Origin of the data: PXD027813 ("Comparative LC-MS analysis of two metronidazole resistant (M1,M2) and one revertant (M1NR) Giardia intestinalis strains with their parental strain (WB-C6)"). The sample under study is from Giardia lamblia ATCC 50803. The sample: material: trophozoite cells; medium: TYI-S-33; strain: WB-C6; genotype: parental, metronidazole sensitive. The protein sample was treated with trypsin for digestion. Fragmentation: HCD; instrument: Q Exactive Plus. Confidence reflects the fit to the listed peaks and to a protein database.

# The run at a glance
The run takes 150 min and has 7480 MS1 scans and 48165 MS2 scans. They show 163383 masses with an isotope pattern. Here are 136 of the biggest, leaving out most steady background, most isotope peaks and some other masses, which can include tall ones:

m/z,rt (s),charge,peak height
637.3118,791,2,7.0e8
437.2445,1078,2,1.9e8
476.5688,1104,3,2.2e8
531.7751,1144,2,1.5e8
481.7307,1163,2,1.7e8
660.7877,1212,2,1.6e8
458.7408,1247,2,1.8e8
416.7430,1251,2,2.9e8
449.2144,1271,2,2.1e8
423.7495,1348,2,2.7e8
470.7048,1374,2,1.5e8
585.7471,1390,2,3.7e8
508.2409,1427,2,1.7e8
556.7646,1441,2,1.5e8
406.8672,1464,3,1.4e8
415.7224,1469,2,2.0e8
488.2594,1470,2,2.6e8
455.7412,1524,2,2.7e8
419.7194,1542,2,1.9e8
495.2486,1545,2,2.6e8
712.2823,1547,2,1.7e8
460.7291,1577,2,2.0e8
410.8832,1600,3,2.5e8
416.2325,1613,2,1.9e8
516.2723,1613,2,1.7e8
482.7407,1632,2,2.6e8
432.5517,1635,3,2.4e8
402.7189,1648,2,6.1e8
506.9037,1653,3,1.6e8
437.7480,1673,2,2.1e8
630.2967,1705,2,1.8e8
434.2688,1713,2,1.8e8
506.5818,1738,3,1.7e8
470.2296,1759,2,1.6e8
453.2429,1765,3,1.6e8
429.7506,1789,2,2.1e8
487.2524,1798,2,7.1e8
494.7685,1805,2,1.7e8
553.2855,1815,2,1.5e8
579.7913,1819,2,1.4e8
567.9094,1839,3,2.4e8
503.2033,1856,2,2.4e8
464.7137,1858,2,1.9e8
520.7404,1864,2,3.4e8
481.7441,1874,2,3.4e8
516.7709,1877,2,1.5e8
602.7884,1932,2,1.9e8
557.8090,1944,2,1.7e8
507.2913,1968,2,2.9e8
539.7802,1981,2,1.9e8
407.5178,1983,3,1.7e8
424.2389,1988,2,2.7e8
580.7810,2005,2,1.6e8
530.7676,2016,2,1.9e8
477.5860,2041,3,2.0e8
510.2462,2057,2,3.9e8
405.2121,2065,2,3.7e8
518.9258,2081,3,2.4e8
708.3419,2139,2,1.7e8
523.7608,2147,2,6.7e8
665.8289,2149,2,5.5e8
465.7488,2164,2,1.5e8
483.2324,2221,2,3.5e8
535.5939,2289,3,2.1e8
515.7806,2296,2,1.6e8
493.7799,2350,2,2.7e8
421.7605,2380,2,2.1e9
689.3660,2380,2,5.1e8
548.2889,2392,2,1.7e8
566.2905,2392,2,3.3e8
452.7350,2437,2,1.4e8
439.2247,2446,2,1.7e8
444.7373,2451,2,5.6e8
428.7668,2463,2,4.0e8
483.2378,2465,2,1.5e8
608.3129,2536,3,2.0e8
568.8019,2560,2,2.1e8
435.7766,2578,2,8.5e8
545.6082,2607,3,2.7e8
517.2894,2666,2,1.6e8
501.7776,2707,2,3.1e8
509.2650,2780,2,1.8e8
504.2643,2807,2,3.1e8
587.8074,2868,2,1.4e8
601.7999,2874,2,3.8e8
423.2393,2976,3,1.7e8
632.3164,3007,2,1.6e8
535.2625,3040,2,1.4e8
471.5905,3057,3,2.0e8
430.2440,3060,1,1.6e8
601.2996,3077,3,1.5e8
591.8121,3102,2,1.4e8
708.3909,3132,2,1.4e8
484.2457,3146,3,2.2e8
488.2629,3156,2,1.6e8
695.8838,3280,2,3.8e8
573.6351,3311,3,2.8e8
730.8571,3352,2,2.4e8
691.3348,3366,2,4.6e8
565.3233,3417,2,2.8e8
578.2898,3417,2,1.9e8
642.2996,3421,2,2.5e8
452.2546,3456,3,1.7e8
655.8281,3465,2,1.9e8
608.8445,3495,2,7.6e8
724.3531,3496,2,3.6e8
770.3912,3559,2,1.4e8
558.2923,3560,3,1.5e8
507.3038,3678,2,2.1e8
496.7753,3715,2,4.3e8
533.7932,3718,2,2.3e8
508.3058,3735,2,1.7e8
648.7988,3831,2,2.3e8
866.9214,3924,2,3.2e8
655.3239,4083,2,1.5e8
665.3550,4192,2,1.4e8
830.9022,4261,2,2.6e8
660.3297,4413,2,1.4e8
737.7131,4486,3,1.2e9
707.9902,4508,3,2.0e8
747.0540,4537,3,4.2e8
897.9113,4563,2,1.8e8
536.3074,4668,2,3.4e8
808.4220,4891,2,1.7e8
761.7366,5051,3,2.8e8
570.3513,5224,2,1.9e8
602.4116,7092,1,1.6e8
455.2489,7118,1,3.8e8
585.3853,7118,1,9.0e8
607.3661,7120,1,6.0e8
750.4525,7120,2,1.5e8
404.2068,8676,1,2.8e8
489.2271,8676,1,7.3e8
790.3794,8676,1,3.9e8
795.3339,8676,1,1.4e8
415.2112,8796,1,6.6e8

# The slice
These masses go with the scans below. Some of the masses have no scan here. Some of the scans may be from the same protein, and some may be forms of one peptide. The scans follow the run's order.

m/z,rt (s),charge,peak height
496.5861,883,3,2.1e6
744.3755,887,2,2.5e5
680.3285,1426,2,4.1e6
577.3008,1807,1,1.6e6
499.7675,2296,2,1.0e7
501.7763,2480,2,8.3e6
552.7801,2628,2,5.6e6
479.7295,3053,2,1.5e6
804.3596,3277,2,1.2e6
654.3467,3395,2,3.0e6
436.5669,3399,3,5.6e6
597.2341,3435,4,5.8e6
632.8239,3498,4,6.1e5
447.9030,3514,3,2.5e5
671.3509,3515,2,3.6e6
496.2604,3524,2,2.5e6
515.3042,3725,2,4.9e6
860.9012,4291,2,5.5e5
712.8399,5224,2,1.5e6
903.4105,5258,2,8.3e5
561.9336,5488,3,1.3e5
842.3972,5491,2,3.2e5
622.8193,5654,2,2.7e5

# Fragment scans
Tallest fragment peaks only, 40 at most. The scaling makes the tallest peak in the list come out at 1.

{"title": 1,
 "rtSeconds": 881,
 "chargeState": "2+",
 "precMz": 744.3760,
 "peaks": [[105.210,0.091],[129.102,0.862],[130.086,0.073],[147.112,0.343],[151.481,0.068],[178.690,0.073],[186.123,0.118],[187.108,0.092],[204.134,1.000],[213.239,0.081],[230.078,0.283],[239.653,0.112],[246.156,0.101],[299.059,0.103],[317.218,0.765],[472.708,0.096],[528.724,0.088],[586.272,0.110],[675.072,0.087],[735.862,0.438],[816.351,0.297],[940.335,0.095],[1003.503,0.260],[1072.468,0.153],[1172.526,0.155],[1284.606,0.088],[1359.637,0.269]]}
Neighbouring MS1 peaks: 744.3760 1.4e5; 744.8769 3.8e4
Identified fragments:
ion	m/z
y1 +K	147.11
y2 +G	204.13
y3 +L	317.22
y9	1003.50
y12 +NNQ	1359.64
b7	816.35
b8++ +Q	472.71
b9 +Q	1072.47
b10++ +V	586.27
b11 +L	1284.61
y1-H2O	129.10
y1-NH3	130.09
y2-H2O	186.12
y2-NH3	187.11
prec-NH3++	735.86
Assignment: KNNQESDQQVLGK [99%]
Source protein: proline--tRNA ligase (GL50803_0015983, A8BR89)

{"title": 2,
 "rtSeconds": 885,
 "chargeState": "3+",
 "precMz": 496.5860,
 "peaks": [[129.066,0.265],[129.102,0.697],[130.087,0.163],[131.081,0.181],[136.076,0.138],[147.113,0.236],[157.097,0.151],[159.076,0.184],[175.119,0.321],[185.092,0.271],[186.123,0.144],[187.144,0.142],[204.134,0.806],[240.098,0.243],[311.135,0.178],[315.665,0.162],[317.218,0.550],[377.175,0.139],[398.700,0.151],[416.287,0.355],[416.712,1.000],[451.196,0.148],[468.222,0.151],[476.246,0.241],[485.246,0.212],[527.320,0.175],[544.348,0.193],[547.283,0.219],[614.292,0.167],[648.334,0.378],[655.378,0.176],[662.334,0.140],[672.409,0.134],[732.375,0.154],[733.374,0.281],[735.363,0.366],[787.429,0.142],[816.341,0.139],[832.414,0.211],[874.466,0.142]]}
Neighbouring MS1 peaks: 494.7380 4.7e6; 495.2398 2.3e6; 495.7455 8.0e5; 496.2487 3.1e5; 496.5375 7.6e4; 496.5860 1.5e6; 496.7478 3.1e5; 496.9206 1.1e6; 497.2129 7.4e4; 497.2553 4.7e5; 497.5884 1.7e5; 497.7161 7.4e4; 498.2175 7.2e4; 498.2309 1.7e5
Same neutral mass as scan 1, in a different charge state and at about the same time. Recurring here: scan 1's b7, y1, y2 and y3.
Identified fragments:
ion	m/z
y1 +K	147.11
y2 +G	204.13
y3 +L	317.22
y4 +V	416.29
y5 +Q	544.35
y6 +Q	672.41
y7 +D	787.43
y8 +S	874.47
b4	485.25
b5 +E	614.29
b7 +SD	816.34
y1-H2O	129.10
y1-NH3	130.09
y2-H2O	186.12
y5-NH3	527.32
y6-NH3	655.38
b4-NH3	468.22
Assignment: KNNQESDQQVLGK [99%]
Source protein: proline--tRNA ligase (GL50803_0015983, A8BR89)

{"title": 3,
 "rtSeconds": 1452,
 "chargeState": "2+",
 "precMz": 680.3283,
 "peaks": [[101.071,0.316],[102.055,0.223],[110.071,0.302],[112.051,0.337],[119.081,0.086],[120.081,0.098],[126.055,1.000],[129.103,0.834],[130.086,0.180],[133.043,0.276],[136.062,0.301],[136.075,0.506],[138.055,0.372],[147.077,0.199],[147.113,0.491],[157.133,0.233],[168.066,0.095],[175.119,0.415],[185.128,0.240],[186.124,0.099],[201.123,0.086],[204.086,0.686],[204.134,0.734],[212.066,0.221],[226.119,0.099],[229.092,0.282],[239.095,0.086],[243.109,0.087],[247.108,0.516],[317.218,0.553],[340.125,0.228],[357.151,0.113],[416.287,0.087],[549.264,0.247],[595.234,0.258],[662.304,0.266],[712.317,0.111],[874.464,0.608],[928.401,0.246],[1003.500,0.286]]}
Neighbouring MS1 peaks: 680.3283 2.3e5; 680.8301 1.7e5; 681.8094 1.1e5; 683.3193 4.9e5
Relative to scan 2, this peptide measures about 128.09 Da lighter. The peaks in common include scan 2's y1, y2, y3, y4 and y8. Moved by the same mass: that scan's b4 to 357.15 (b3 here).
Identified fragments:
ion	m/z
y1 +K	147.11
y2 +G	204.13
y3 +L	317.22
y4 +V	416.29
y8	874.46
y9 +E	1003.50
b2 +NN	229.09
b3 +Q	357.15
y1-H2O	129.10
y1-NH3	130.09
y2-H2O	186.12
b2-NH3	212.07
b3-NH3	340.13
Imm-Q	101.07
Imm-E	102.06
Assignment: NNQESDQQVLGK [99%]
Source protein: proline--tRNA ligase (GL50803_0015983, A8BR89)

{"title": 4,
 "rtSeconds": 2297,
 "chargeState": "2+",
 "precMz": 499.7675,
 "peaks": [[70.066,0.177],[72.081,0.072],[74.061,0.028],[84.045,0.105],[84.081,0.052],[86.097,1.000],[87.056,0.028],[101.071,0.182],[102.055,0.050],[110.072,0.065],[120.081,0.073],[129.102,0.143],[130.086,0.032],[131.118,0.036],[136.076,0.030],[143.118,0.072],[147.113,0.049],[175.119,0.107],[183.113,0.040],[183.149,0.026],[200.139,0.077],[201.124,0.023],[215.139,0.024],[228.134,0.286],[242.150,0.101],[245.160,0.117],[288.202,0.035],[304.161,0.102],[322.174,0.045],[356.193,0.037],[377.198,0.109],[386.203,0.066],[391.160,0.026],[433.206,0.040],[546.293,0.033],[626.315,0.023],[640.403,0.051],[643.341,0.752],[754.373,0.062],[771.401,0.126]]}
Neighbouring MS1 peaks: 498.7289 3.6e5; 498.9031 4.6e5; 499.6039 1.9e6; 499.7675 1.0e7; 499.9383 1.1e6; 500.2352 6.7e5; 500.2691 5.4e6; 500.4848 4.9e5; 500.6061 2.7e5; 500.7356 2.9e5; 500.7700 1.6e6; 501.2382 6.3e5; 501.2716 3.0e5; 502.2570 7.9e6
Identified fragments:
ion	m/z
y1 +R	175.12
y2 +E	304.16
y3 +E	433.21
y4 +L	546.29
y5 +P	643.34
y5++	322.17
y6 +Q	771.40
y6++	386.20
b3 +GGL	228.13
b4 +Q	356.19
y5-NH3	626.32
y6-NH3	754.37
y6-H2O++	377.20
a2	87.06
a3	200.14
internal LQ	242.15
Imm-P	70.07
Imm-E-H2O	84.05
Imm-L/I	86.10
Imm-Q	101.07
Imm-E	102.06
Assignment: GGLQPLEER [99%]
Source protein: proline--tRNA ligase (GL50803_0015983, A8BR89)

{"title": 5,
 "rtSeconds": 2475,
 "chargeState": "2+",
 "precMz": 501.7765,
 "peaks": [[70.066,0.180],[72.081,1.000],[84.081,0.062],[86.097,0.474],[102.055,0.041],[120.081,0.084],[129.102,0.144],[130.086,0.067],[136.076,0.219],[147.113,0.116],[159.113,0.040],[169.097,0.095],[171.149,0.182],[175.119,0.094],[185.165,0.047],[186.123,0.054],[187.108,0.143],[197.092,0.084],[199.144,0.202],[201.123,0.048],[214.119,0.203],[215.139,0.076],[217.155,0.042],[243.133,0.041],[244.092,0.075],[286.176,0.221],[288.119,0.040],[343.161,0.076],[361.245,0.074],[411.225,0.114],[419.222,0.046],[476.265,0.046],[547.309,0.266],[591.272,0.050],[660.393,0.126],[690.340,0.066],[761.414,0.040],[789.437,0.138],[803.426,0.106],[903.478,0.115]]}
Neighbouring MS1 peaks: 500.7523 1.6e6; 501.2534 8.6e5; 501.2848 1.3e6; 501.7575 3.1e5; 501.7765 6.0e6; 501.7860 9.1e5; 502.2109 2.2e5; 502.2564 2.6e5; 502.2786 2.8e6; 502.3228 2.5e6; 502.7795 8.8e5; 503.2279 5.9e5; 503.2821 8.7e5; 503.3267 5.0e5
Identified fragments:
ion	m/z
y1 +K	147.11
y3 +TL	361.25
y5 +AD	547.31
y6 +I	660.39
y7 +E	789.44
y8 +N	903.48
b2 +VN	214.12
b3 +E	343.16
y1-H2O	129.10
y1-NH3	130.09
b2-NH3	197.09
a2	186.12
internal TL	215.14
internal EI	243.13
internal NE	244.09
internal ADT	288.12
Imm-V	72.08
Imm-K-NH3	84.08
Imm-L/I	86.10
Imm-E	102.06
Assignment: VNEIADTLK [99%]
Source protein: proline--tRNA ligase (GL50803_0015983, A8BR89)

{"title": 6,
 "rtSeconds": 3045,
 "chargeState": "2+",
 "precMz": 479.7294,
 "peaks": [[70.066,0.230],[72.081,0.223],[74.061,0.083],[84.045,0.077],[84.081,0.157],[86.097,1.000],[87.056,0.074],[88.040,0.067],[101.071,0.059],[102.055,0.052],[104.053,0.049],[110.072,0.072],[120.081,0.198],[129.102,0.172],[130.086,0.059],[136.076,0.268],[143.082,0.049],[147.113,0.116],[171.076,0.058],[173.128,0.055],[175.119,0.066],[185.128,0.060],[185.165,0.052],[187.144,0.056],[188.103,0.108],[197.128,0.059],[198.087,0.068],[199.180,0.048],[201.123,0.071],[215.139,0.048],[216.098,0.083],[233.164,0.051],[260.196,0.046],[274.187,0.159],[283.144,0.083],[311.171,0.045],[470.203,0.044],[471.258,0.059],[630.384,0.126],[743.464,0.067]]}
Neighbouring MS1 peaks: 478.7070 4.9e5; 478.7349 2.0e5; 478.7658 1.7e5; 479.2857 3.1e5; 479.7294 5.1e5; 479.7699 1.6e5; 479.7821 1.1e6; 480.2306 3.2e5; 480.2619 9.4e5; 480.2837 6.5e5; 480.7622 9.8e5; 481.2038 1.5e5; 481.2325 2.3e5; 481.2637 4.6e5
Identified fragments:
ion	m/z
y1 +K	147.11
y1-H2O	129.10
y1-NH3	130.09
a2	283.14
Imm-T	74.06
Imm-K-NH3	84.08
Imm-L/I	86.10
Imm-D	88.04
Imm-F	120.08
Imm-Y	136.08
Assignment: YFDIDTGK [60%]
Source protein: ABC transporter family protein (GL50803_003470, A8BQR4), if the peptide is right

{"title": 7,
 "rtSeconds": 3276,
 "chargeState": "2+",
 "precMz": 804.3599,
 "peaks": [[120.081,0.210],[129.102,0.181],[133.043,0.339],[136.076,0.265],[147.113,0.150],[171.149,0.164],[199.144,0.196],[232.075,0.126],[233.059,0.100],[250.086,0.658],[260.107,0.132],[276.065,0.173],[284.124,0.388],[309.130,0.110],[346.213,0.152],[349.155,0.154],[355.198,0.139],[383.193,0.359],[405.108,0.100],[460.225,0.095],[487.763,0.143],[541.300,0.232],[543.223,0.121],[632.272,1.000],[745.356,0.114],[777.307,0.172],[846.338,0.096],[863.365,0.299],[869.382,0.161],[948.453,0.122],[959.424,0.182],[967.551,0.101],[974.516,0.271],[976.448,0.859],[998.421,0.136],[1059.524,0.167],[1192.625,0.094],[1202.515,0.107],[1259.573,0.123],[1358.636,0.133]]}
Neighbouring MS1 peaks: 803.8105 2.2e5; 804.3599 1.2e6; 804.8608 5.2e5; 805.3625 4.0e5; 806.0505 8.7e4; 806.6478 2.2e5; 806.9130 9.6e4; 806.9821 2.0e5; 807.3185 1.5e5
Identified fragments:
ion	m/z
y2 +C(cam)A	250.09
y3 +V	349.16
y6 +PGE	632.27
y7 +L	745.36
b3 +GHN	309.13
b8	863.37
b9 +L	976.45
b12 +PGE	1259.57
b13 +V	1358.64
y2-H2O	232.08
b8-NH3	846.34
b9-NH3	959.42
a9	948.45
internal VC(cam)	260.11
internal PGE	284.12
internal PGEV	383.19
internal PGEVC(cam)	543.22
Imm-C(cam)	133.04
Assignment: GHNPDENVLPGEVC(cam)A [90%]
Source protein: proline--tRNA ligase (GL50803_0015983, A8BR89)

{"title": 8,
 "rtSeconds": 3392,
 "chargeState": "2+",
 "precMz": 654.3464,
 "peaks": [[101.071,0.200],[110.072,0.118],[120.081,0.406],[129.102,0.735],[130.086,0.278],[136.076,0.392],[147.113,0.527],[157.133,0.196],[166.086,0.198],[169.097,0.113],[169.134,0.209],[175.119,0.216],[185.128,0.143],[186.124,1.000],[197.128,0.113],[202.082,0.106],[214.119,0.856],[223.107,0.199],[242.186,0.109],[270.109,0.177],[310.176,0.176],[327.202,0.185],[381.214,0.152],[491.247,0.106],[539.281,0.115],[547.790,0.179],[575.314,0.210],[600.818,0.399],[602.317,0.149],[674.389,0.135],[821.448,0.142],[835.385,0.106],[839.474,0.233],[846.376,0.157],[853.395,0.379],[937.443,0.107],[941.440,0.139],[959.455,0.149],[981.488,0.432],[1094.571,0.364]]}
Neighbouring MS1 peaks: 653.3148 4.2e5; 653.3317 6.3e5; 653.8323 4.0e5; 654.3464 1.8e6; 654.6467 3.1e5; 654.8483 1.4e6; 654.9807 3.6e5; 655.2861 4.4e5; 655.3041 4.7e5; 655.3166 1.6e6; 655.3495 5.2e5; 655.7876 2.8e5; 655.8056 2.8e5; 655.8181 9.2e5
Identified fragments:
ion	m/z
y1 +K	147.11
y2 +Y	310.18
y3 +A	381.21
y7	853.40
y8 +K	981.49
y8++	491.25
y9 +I	1094.57
y9++	547.79
b2 +NV	214.12
b3 +I	327.20
y1-H2O	129.10
y1-NH3	130.09
y7-H2O	835.39
y9-NH3++	539.28
a2	186.12
internal IK	242.19
Imm-Y	136.08
Assignment: NVIKDELDAYK [99%]
Source protein: proline--tRNA ligase (GL50803_0015983, A8BR89)

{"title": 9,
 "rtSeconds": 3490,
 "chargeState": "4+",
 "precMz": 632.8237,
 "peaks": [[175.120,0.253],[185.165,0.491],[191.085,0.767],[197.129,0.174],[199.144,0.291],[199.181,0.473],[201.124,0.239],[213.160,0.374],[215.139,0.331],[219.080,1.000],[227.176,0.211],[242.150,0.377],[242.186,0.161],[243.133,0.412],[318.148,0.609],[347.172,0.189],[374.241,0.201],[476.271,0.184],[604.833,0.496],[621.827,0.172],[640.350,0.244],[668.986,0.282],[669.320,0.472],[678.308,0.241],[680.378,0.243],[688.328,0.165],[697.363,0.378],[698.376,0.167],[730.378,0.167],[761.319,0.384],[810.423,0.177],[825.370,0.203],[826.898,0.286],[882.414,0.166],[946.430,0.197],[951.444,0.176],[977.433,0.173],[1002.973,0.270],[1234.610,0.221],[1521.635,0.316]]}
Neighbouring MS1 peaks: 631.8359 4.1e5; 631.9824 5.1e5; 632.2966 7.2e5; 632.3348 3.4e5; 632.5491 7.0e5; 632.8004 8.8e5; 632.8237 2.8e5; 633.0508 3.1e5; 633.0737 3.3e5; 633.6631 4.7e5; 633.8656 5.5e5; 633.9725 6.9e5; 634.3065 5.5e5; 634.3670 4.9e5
Identified fragments:
ion	m/z
y7	697.36
b7	669.32
Assignment: TAVDPNAQIVTENHDLIPSASAHK [60%]
Source protein: ABC transporter family protein (GL50803_003470, A8BQR4), if the peptide is right

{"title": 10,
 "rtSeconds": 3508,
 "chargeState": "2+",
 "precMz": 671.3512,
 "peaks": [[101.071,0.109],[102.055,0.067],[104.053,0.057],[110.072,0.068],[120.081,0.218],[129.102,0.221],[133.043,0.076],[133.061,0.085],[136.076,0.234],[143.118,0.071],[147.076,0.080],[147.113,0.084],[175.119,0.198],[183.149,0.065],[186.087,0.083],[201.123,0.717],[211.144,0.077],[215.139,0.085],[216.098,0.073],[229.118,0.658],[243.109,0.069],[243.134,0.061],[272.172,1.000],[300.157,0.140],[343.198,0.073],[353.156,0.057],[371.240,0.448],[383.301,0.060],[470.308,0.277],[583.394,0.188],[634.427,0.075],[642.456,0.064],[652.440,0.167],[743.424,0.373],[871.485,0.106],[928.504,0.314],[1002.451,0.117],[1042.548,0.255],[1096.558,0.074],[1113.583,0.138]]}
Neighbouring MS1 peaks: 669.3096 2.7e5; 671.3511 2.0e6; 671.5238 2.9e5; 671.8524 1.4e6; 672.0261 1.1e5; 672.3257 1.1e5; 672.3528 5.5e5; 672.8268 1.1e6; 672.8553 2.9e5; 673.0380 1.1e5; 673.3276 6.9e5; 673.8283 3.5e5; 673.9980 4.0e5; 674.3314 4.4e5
Identified fragments:
ion	m/z
y1 +R	175.12
y2 +P	272.17
y3 +V	371.24
y4 +V	470.31
y5 +I	583.39
y6 +C(cam)	743.42
y7 +Q	871.49
y8 +G	928.50
y9 +N	1042.55
y10 +A	1113.58
b2 +DL	229.12
b3 +A	300.16
y10-NH3	1096.56
a2	201.12
internal AN	186.09
internal ANG	243.11
Imm-Q	101.07
Imm-C(cam)	133.04
Assignment: DLANGQC(cam)IVVPR [99%]
Source protein: proline--tRNA ligase (GL50803_0015983, A8BR89)

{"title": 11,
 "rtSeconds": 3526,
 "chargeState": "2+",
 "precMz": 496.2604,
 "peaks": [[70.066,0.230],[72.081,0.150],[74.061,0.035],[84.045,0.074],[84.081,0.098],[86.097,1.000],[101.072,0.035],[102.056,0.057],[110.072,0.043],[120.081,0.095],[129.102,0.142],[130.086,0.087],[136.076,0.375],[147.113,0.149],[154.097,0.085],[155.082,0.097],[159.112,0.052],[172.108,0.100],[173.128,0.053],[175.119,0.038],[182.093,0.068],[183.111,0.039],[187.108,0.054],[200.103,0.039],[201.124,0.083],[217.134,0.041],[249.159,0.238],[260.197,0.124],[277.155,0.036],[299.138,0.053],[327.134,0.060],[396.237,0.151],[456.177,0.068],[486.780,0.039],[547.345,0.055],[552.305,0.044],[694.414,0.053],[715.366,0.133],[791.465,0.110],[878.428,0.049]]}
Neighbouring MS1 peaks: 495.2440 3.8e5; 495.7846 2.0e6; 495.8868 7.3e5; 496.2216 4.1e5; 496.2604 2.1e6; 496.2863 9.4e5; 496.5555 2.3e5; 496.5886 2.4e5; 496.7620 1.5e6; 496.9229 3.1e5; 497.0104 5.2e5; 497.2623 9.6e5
Identified fragments:
ion	m/z
y1 +K	147.11
y2 +L	260.20
y4 +YE	552.31
y5 +Y	715.37
y6 +Y	878.43
b2 +LY	277.16
y1-H2O	129.10
y1-NH3	130.09
a2	249.16
internal YY-CO	299.14
internal YY	327.13
internal YYE	456.18
Imm-E-H2O	84.05
Imm-K-NH3	84.08
Imm-L/I	86.10
Imm-E	102.06
Imm-Y	136.08
Assignment: LYYYELK [99%]
Source protein: proline--tRNA ligase (GL50803_0015983, A8BR89)

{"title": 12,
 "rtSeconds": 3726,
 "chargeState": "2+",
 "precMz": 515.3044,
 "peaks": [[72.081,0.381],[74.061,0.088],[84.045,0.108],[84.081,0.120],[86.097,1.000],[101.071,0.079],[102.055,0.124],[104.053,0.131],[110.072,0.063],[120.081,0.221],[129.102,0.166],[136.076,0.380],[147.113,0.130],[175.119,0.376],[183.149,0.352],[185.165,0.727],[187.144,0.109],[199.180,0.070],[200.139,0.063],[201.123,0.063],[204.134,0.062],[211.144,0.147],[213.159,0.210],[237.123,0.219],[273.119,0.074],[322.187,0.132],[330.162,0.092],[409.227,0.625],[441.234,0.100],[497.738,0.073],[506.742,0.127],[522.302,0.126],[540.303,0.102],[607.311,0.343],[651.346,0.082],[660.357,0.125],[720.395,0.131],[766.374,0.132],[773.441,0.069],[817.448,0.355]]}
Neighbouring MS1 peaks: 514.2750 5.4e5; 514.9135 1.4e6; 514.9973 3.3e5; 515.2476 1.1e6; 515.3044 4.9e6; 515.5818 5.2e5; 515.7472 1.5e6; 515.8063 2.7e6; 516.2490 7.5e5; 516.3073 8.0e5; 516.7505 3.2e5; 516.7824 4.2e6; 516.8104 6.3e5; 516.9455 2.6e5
Identified fragments:
ion	m/z
y1 +K	147.11
y5	607.31
y6 +I	720.40
y7 +P	817.45
y7++	409.23
b2 +VI	213.16
y1-H2O	129.10
a2	185.17
internal IP-CO	183.15
internal IP	211.14
internal PITE	441.23
internal PITEV	540.30
Imm-V	72.08
Imm-T	74.06
Imm-E-H2O	84.05
Imm-K-NH3	84.08
Imm-L/I	86.10
Imm-E	102.06
Imm-M	104.05
Assignment: VIPITEVMK [99%]
Source protein: proline--tRNA ligase (GL50803_0015983, A8BR89)

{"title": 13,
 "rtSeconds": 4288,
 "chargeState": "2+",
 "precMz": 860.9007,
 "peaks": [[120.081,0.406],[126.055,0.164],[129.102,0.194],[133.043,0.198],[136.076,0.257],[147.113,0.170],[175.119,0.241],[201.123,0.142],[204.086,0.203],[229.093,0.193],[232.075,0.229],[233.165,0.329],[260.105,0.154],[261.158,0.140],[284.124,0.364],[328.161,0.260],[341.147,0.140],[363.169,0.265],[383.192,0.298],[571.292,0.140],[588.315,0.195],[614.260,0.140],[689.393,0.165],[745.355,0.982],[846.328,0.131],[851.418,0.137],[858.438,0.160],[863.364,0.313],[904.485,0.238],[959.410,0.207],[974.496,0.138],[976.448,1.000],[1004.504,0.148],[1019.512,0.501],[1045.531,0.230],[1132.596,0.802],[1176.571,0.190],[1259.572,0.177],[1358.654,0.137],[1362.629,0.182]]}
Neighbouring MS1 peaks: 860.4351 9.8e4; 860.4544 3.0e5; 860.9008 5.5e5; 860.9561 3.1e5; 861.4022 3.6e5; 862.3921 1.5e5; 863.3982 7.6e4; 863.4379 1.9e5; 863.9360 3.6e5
Against scan 7, the neutral mass is about 113.08 Da heavier. Shared peaks include that scan's b8, b9 and b12. Moved by the same mass: that scan's y2 to 363.17 (y3 here), y6 to 745.36 (y7 here), y7 to 858.44 (y8 here).
Identified fragments:
ion	m/z
y3 +C(cam)AL	363.17
y7	745.36
y8 +L	858.44
b8	863.36
b9 +L	976.45
b12 +PGE	1259.57
internal PGE	284.12
internal PGEV	383.19
internal PGEVC(cam)A	614.26
Imm-C(cam)	133.04
Assignment: GHNPDENVLPGEVC(cam)AL [85%]
Source protein: proline--tRNA ligase (GL50803_0015983, A8BR89)

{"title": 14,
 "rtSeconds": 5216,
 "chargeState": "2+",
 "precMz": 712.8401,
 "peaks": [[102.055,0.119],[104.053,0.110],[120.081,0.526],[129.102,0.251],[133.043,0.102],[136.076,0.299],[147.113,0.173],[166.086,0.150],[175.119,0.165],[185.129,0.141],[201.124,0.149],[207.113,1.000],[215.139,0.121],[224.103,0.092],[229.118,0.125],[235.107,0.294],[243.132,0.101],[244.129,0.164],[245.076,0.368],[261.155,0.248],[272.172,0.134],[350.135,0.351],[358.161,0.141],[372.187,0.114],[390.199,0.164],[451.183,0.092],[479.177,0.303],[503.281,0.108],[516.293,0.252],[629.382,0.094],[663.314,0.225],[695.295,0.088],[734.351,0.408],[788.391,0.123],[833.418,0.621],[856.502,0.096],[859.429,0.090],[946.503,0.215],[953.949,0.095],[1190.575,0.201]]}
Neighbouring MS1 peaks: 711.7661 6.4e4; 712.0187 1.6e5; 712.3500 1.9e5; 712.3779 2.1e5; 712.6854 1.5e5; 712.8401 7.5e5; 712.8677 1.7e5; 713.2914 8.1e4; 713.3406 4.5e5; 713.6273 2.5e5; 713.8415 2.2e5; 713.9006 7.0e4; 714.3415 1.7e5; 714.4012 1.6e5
Identified fragments:
ion	m/z
y1 +K	147.11
y2 +N	261.16
y3 +E	390.20
y4 +I	503.28
y5 +C(cam)	663.31
y6 +A	734.35
y7 +V	833.42
y8 +I	946.50
y10 +DE	1190.58
b2 +SF	235.11
b3 +D	350.14
b4 +E	479.18
y1-H2O	129.10
y2-NH3	244.13
y3-H2O	372.19
a2	207.11
a4	451.18
internal EI-CO	215.14
internal EI	243.13
internal DE	245.08
internal DEI	358.16
Imm-E	102.06
Imm-F	120.08
Imm-C(cam)	133.04
Assignment: SFDEIVAC(cam)IENK [99%]
Source protein: proline--tRNA ligase (GL50803_0015983, A8BR89)

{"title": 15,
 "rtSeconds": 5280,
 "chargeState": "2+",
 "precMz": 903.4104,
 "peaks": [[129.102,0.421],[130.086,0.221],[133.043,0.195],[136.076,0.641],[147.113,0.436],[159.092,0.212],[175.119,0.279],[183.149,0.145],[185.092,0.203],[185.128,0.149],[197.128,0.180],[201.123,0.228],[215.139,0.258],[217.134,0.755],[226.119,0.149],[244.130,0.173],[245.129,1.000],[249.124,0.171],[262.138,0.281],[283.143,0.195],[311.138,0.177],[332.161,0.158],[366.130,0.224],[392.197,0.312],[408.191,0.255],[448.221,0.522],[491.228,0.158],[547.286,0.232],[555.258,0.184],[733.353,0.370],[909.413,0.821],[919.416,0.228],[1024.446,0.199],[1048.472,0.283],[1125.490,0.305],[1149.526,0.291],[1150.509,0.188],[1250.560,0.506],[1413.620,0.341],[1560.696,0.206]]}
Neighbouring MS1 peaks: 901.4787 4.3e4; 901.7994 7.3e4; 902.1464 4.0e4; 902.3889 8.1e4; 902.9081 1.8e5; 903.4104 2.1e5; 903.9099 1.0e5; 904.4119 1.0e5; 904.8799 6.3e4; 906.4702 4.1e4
Identified fragments:
ion	m/z
y1 +K	147.11
y2 +D	262.14
y3 +W	448.22
y4 +V	547.29
y6 +GE	733.35
y8 +AD	919.42
y9 +E	1048.47
y10 +T	1149.53
y11 +T	1250.56
y12 +Y	1413.62
y13 +F	1560.70
b2 +FP	245.13
b3 +F	392.20
b4 +Y	555.26
y1-H2O	129.10
y1-NH3	130.09
y2-H2O	244.13
a2	217.13
internal FY-CO	283.14
internal FY	311.14
internal PFY	408.19
Imm-Y	136.08
Imm-W	159.09
Assignment: FPFYTTEADGEVWDK with an M+1 precursor [99%]
Source protein: proline--tRNA ligase (GL50803_0015983, A8BR89)

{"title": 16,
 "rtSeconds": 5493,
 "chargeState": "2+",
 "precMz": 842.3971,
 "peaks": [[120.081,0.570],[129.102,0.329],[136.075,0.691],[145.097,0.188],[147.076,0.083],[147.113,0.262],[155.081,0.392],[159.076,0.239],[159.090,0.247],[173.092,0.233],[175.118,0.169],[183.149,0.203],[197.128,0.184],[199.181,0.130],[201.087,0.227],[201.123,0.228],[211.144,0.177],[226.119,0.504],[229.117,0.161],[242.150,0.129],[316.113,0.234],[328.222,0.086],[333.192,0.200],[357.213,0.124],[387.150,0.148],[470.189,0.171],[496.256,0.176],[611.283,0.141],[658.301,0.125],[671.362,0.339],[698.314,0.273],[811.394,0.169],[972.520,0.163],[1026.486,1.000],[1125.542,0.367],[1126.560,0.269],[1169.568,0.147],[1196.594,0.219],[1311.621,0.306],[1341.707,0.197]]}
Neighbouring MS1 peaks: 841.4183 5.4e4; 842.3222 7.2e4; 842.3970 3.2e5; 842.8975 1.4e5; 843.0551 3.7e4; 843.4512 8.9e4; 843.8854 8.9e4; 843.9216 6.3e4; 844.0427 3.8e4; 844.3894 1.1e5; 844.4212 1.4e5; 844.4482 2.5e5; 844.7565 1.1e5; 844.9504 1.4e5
Identified fragments:
ion	m/z
y1 +K	147.11
y2 +W	333.19
y3 +Y	496.26
y4 +D	611.28
y5 +S	698.31
y6 +L	811.39
y8 +SQ	1026.49
y10 +AV	1196.59
y11 +D	1311.62
b2 +AT	173.09
b7	658.30
y1-H2O	129.10
b2-H2O	155.08
b3-H2O	226.12
b5-H2O	470.19
a2	145.10
internal AE	201.09
internal LS	201.12
internal QL	242.15
internal AED	316.11
internal AEDA	387.15
Imm-Y	136.08
Imm-W	159.09
Assignment: ATAEDAVSQLSDYWK [99%]
Source protein: proline--tRNA ligase (GL50803_0015983, A8BR89)

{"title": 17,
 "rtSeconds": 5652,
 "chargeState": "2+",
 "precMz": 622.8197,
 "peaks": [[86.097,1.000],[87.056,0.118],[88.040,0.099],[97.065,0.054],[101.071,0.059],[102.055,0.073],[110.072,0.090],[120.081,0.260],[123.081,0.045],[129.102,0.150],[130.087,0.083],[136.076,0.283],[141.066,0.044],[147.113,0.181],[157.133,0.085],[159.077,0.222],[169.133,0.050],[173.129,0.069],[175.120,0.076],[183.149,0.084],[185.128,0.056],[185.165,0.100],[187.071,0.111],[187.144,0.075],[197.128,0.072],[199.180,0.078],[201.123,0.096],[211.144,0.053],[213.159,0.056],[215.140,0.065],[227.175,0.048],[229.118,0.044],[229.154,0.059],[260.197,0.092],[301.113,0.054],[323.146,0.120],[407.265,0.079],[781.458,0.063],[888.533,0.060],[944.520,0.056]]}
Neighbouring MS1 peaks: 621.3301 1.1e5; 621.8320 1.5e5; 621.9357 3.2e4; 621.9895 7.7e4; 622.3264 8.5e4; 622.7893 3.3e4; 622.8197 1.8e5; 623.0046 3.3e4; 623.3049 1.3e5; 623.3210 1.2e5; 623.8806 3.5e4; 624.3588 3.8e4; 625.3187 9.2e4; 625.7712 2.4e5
Identified fragments:
ion	m/z
y1 +K	147.11
y2 +L	260.20
y3 +F	407.27
y6 +NFL	781.46
y7 +Y	944.52
b2 +DA	187.07
b3 +N	301.11
y1-H2O	129.10
y1-NH3	130.09
a1	88.04
a2	159.08
Imm-L/I	86.10
Imm-N	87.06
Imm-F	120.08
Imm-Y	136.08
Assignment: DANYNFLFLK [99%]
Source protein: ABC transporter family protein (GL50803_003470, A8BQR4)

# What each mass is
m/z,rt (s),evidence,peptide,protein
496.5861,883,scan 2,KNNQESDQQVLGK,proline--tRNA ligase (A8BR89)
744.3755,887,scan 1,KNNQESDQQVLGK,proline--tRNA ligase (A8BR89)
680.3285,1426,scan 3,NNQESDQQVLGK,proline--tRNA ligase (A8BR89)
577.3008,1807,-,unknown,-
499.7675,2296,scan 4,GGLQPLEER,proline--tRNA ligase (A8BR89)
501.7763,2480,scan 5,VNEIADTLK,proline--tRNA ligase (A8BR89)
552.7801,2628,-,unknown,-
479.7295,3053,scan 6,YFDIDTGK (uncertain),"ABC transporter family protein (A8BQR4), if the peptide is right"
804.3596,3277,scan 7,GHNPDENVLPGEVC(cam)A,proline--tRNA ligase (A8BR89)
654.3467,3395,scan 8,NVIKDELDAYK,proline--tRNA ligase (A8BR89)
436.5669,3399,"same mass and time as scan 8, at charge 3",NVIKDELDAYK,proline--tRNA ligase (A8BR89)
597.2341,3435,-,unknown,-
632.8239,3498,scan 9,TAVDPNAQIVTENHDLIPSASAHK (uncertain),"ABC transporter family protein (A8BQR4), if the peptide is right"
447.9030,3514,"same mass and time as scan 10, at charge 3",DLANGQC(cam)IVVPR,proline--tRNA ligase (A8BR89)
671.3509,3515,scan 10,DLANGQC(cam)IVVPR,proline--tRNA ligase (A8BR89)
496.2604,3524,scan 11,LYYYELK,proline--tRNA ligase (A8BR89)
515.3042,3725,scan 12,VIPITEVMK,proline--tRNA ligase (A8BR89)
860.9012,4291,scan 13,GHNPDENVLPGEVC(cam)AL,proline--tRNA ligase (A8BR89)
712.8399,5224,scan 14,SFDEIVAC(cam)IENK,proline--tRNA ligase (A8BR89)
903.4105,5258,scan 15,FPFYTTEADGEVWDK with an M+1 precursor,proline--tRNA ligase (A8BR89)
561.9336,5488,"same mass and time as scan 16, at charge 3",ATAEDAVSQLSDYWK,proline--tRNA ligase (A8BR89)
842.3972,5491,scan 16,ATAEDAVSQLSDYWK,proline--tRNA ligase (A8BR89)
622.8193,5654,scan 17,DANYNFLFLK,ABC transporter family protein (A8BQR4)

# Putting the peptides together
- Scans 1, 2, 3, 4, 5, 7, 8, 10, 11, 12, 13, 14, 15 and 16: 13 peptides of proline--tRNA ligase (GL50803_0015983, A8BR89). These scans cover residues 132-140, 202-216, 336-357, 378-384, 396-407, 416-424, 439-449, 469-480, 486-500 and 512-527 of its 542 residues.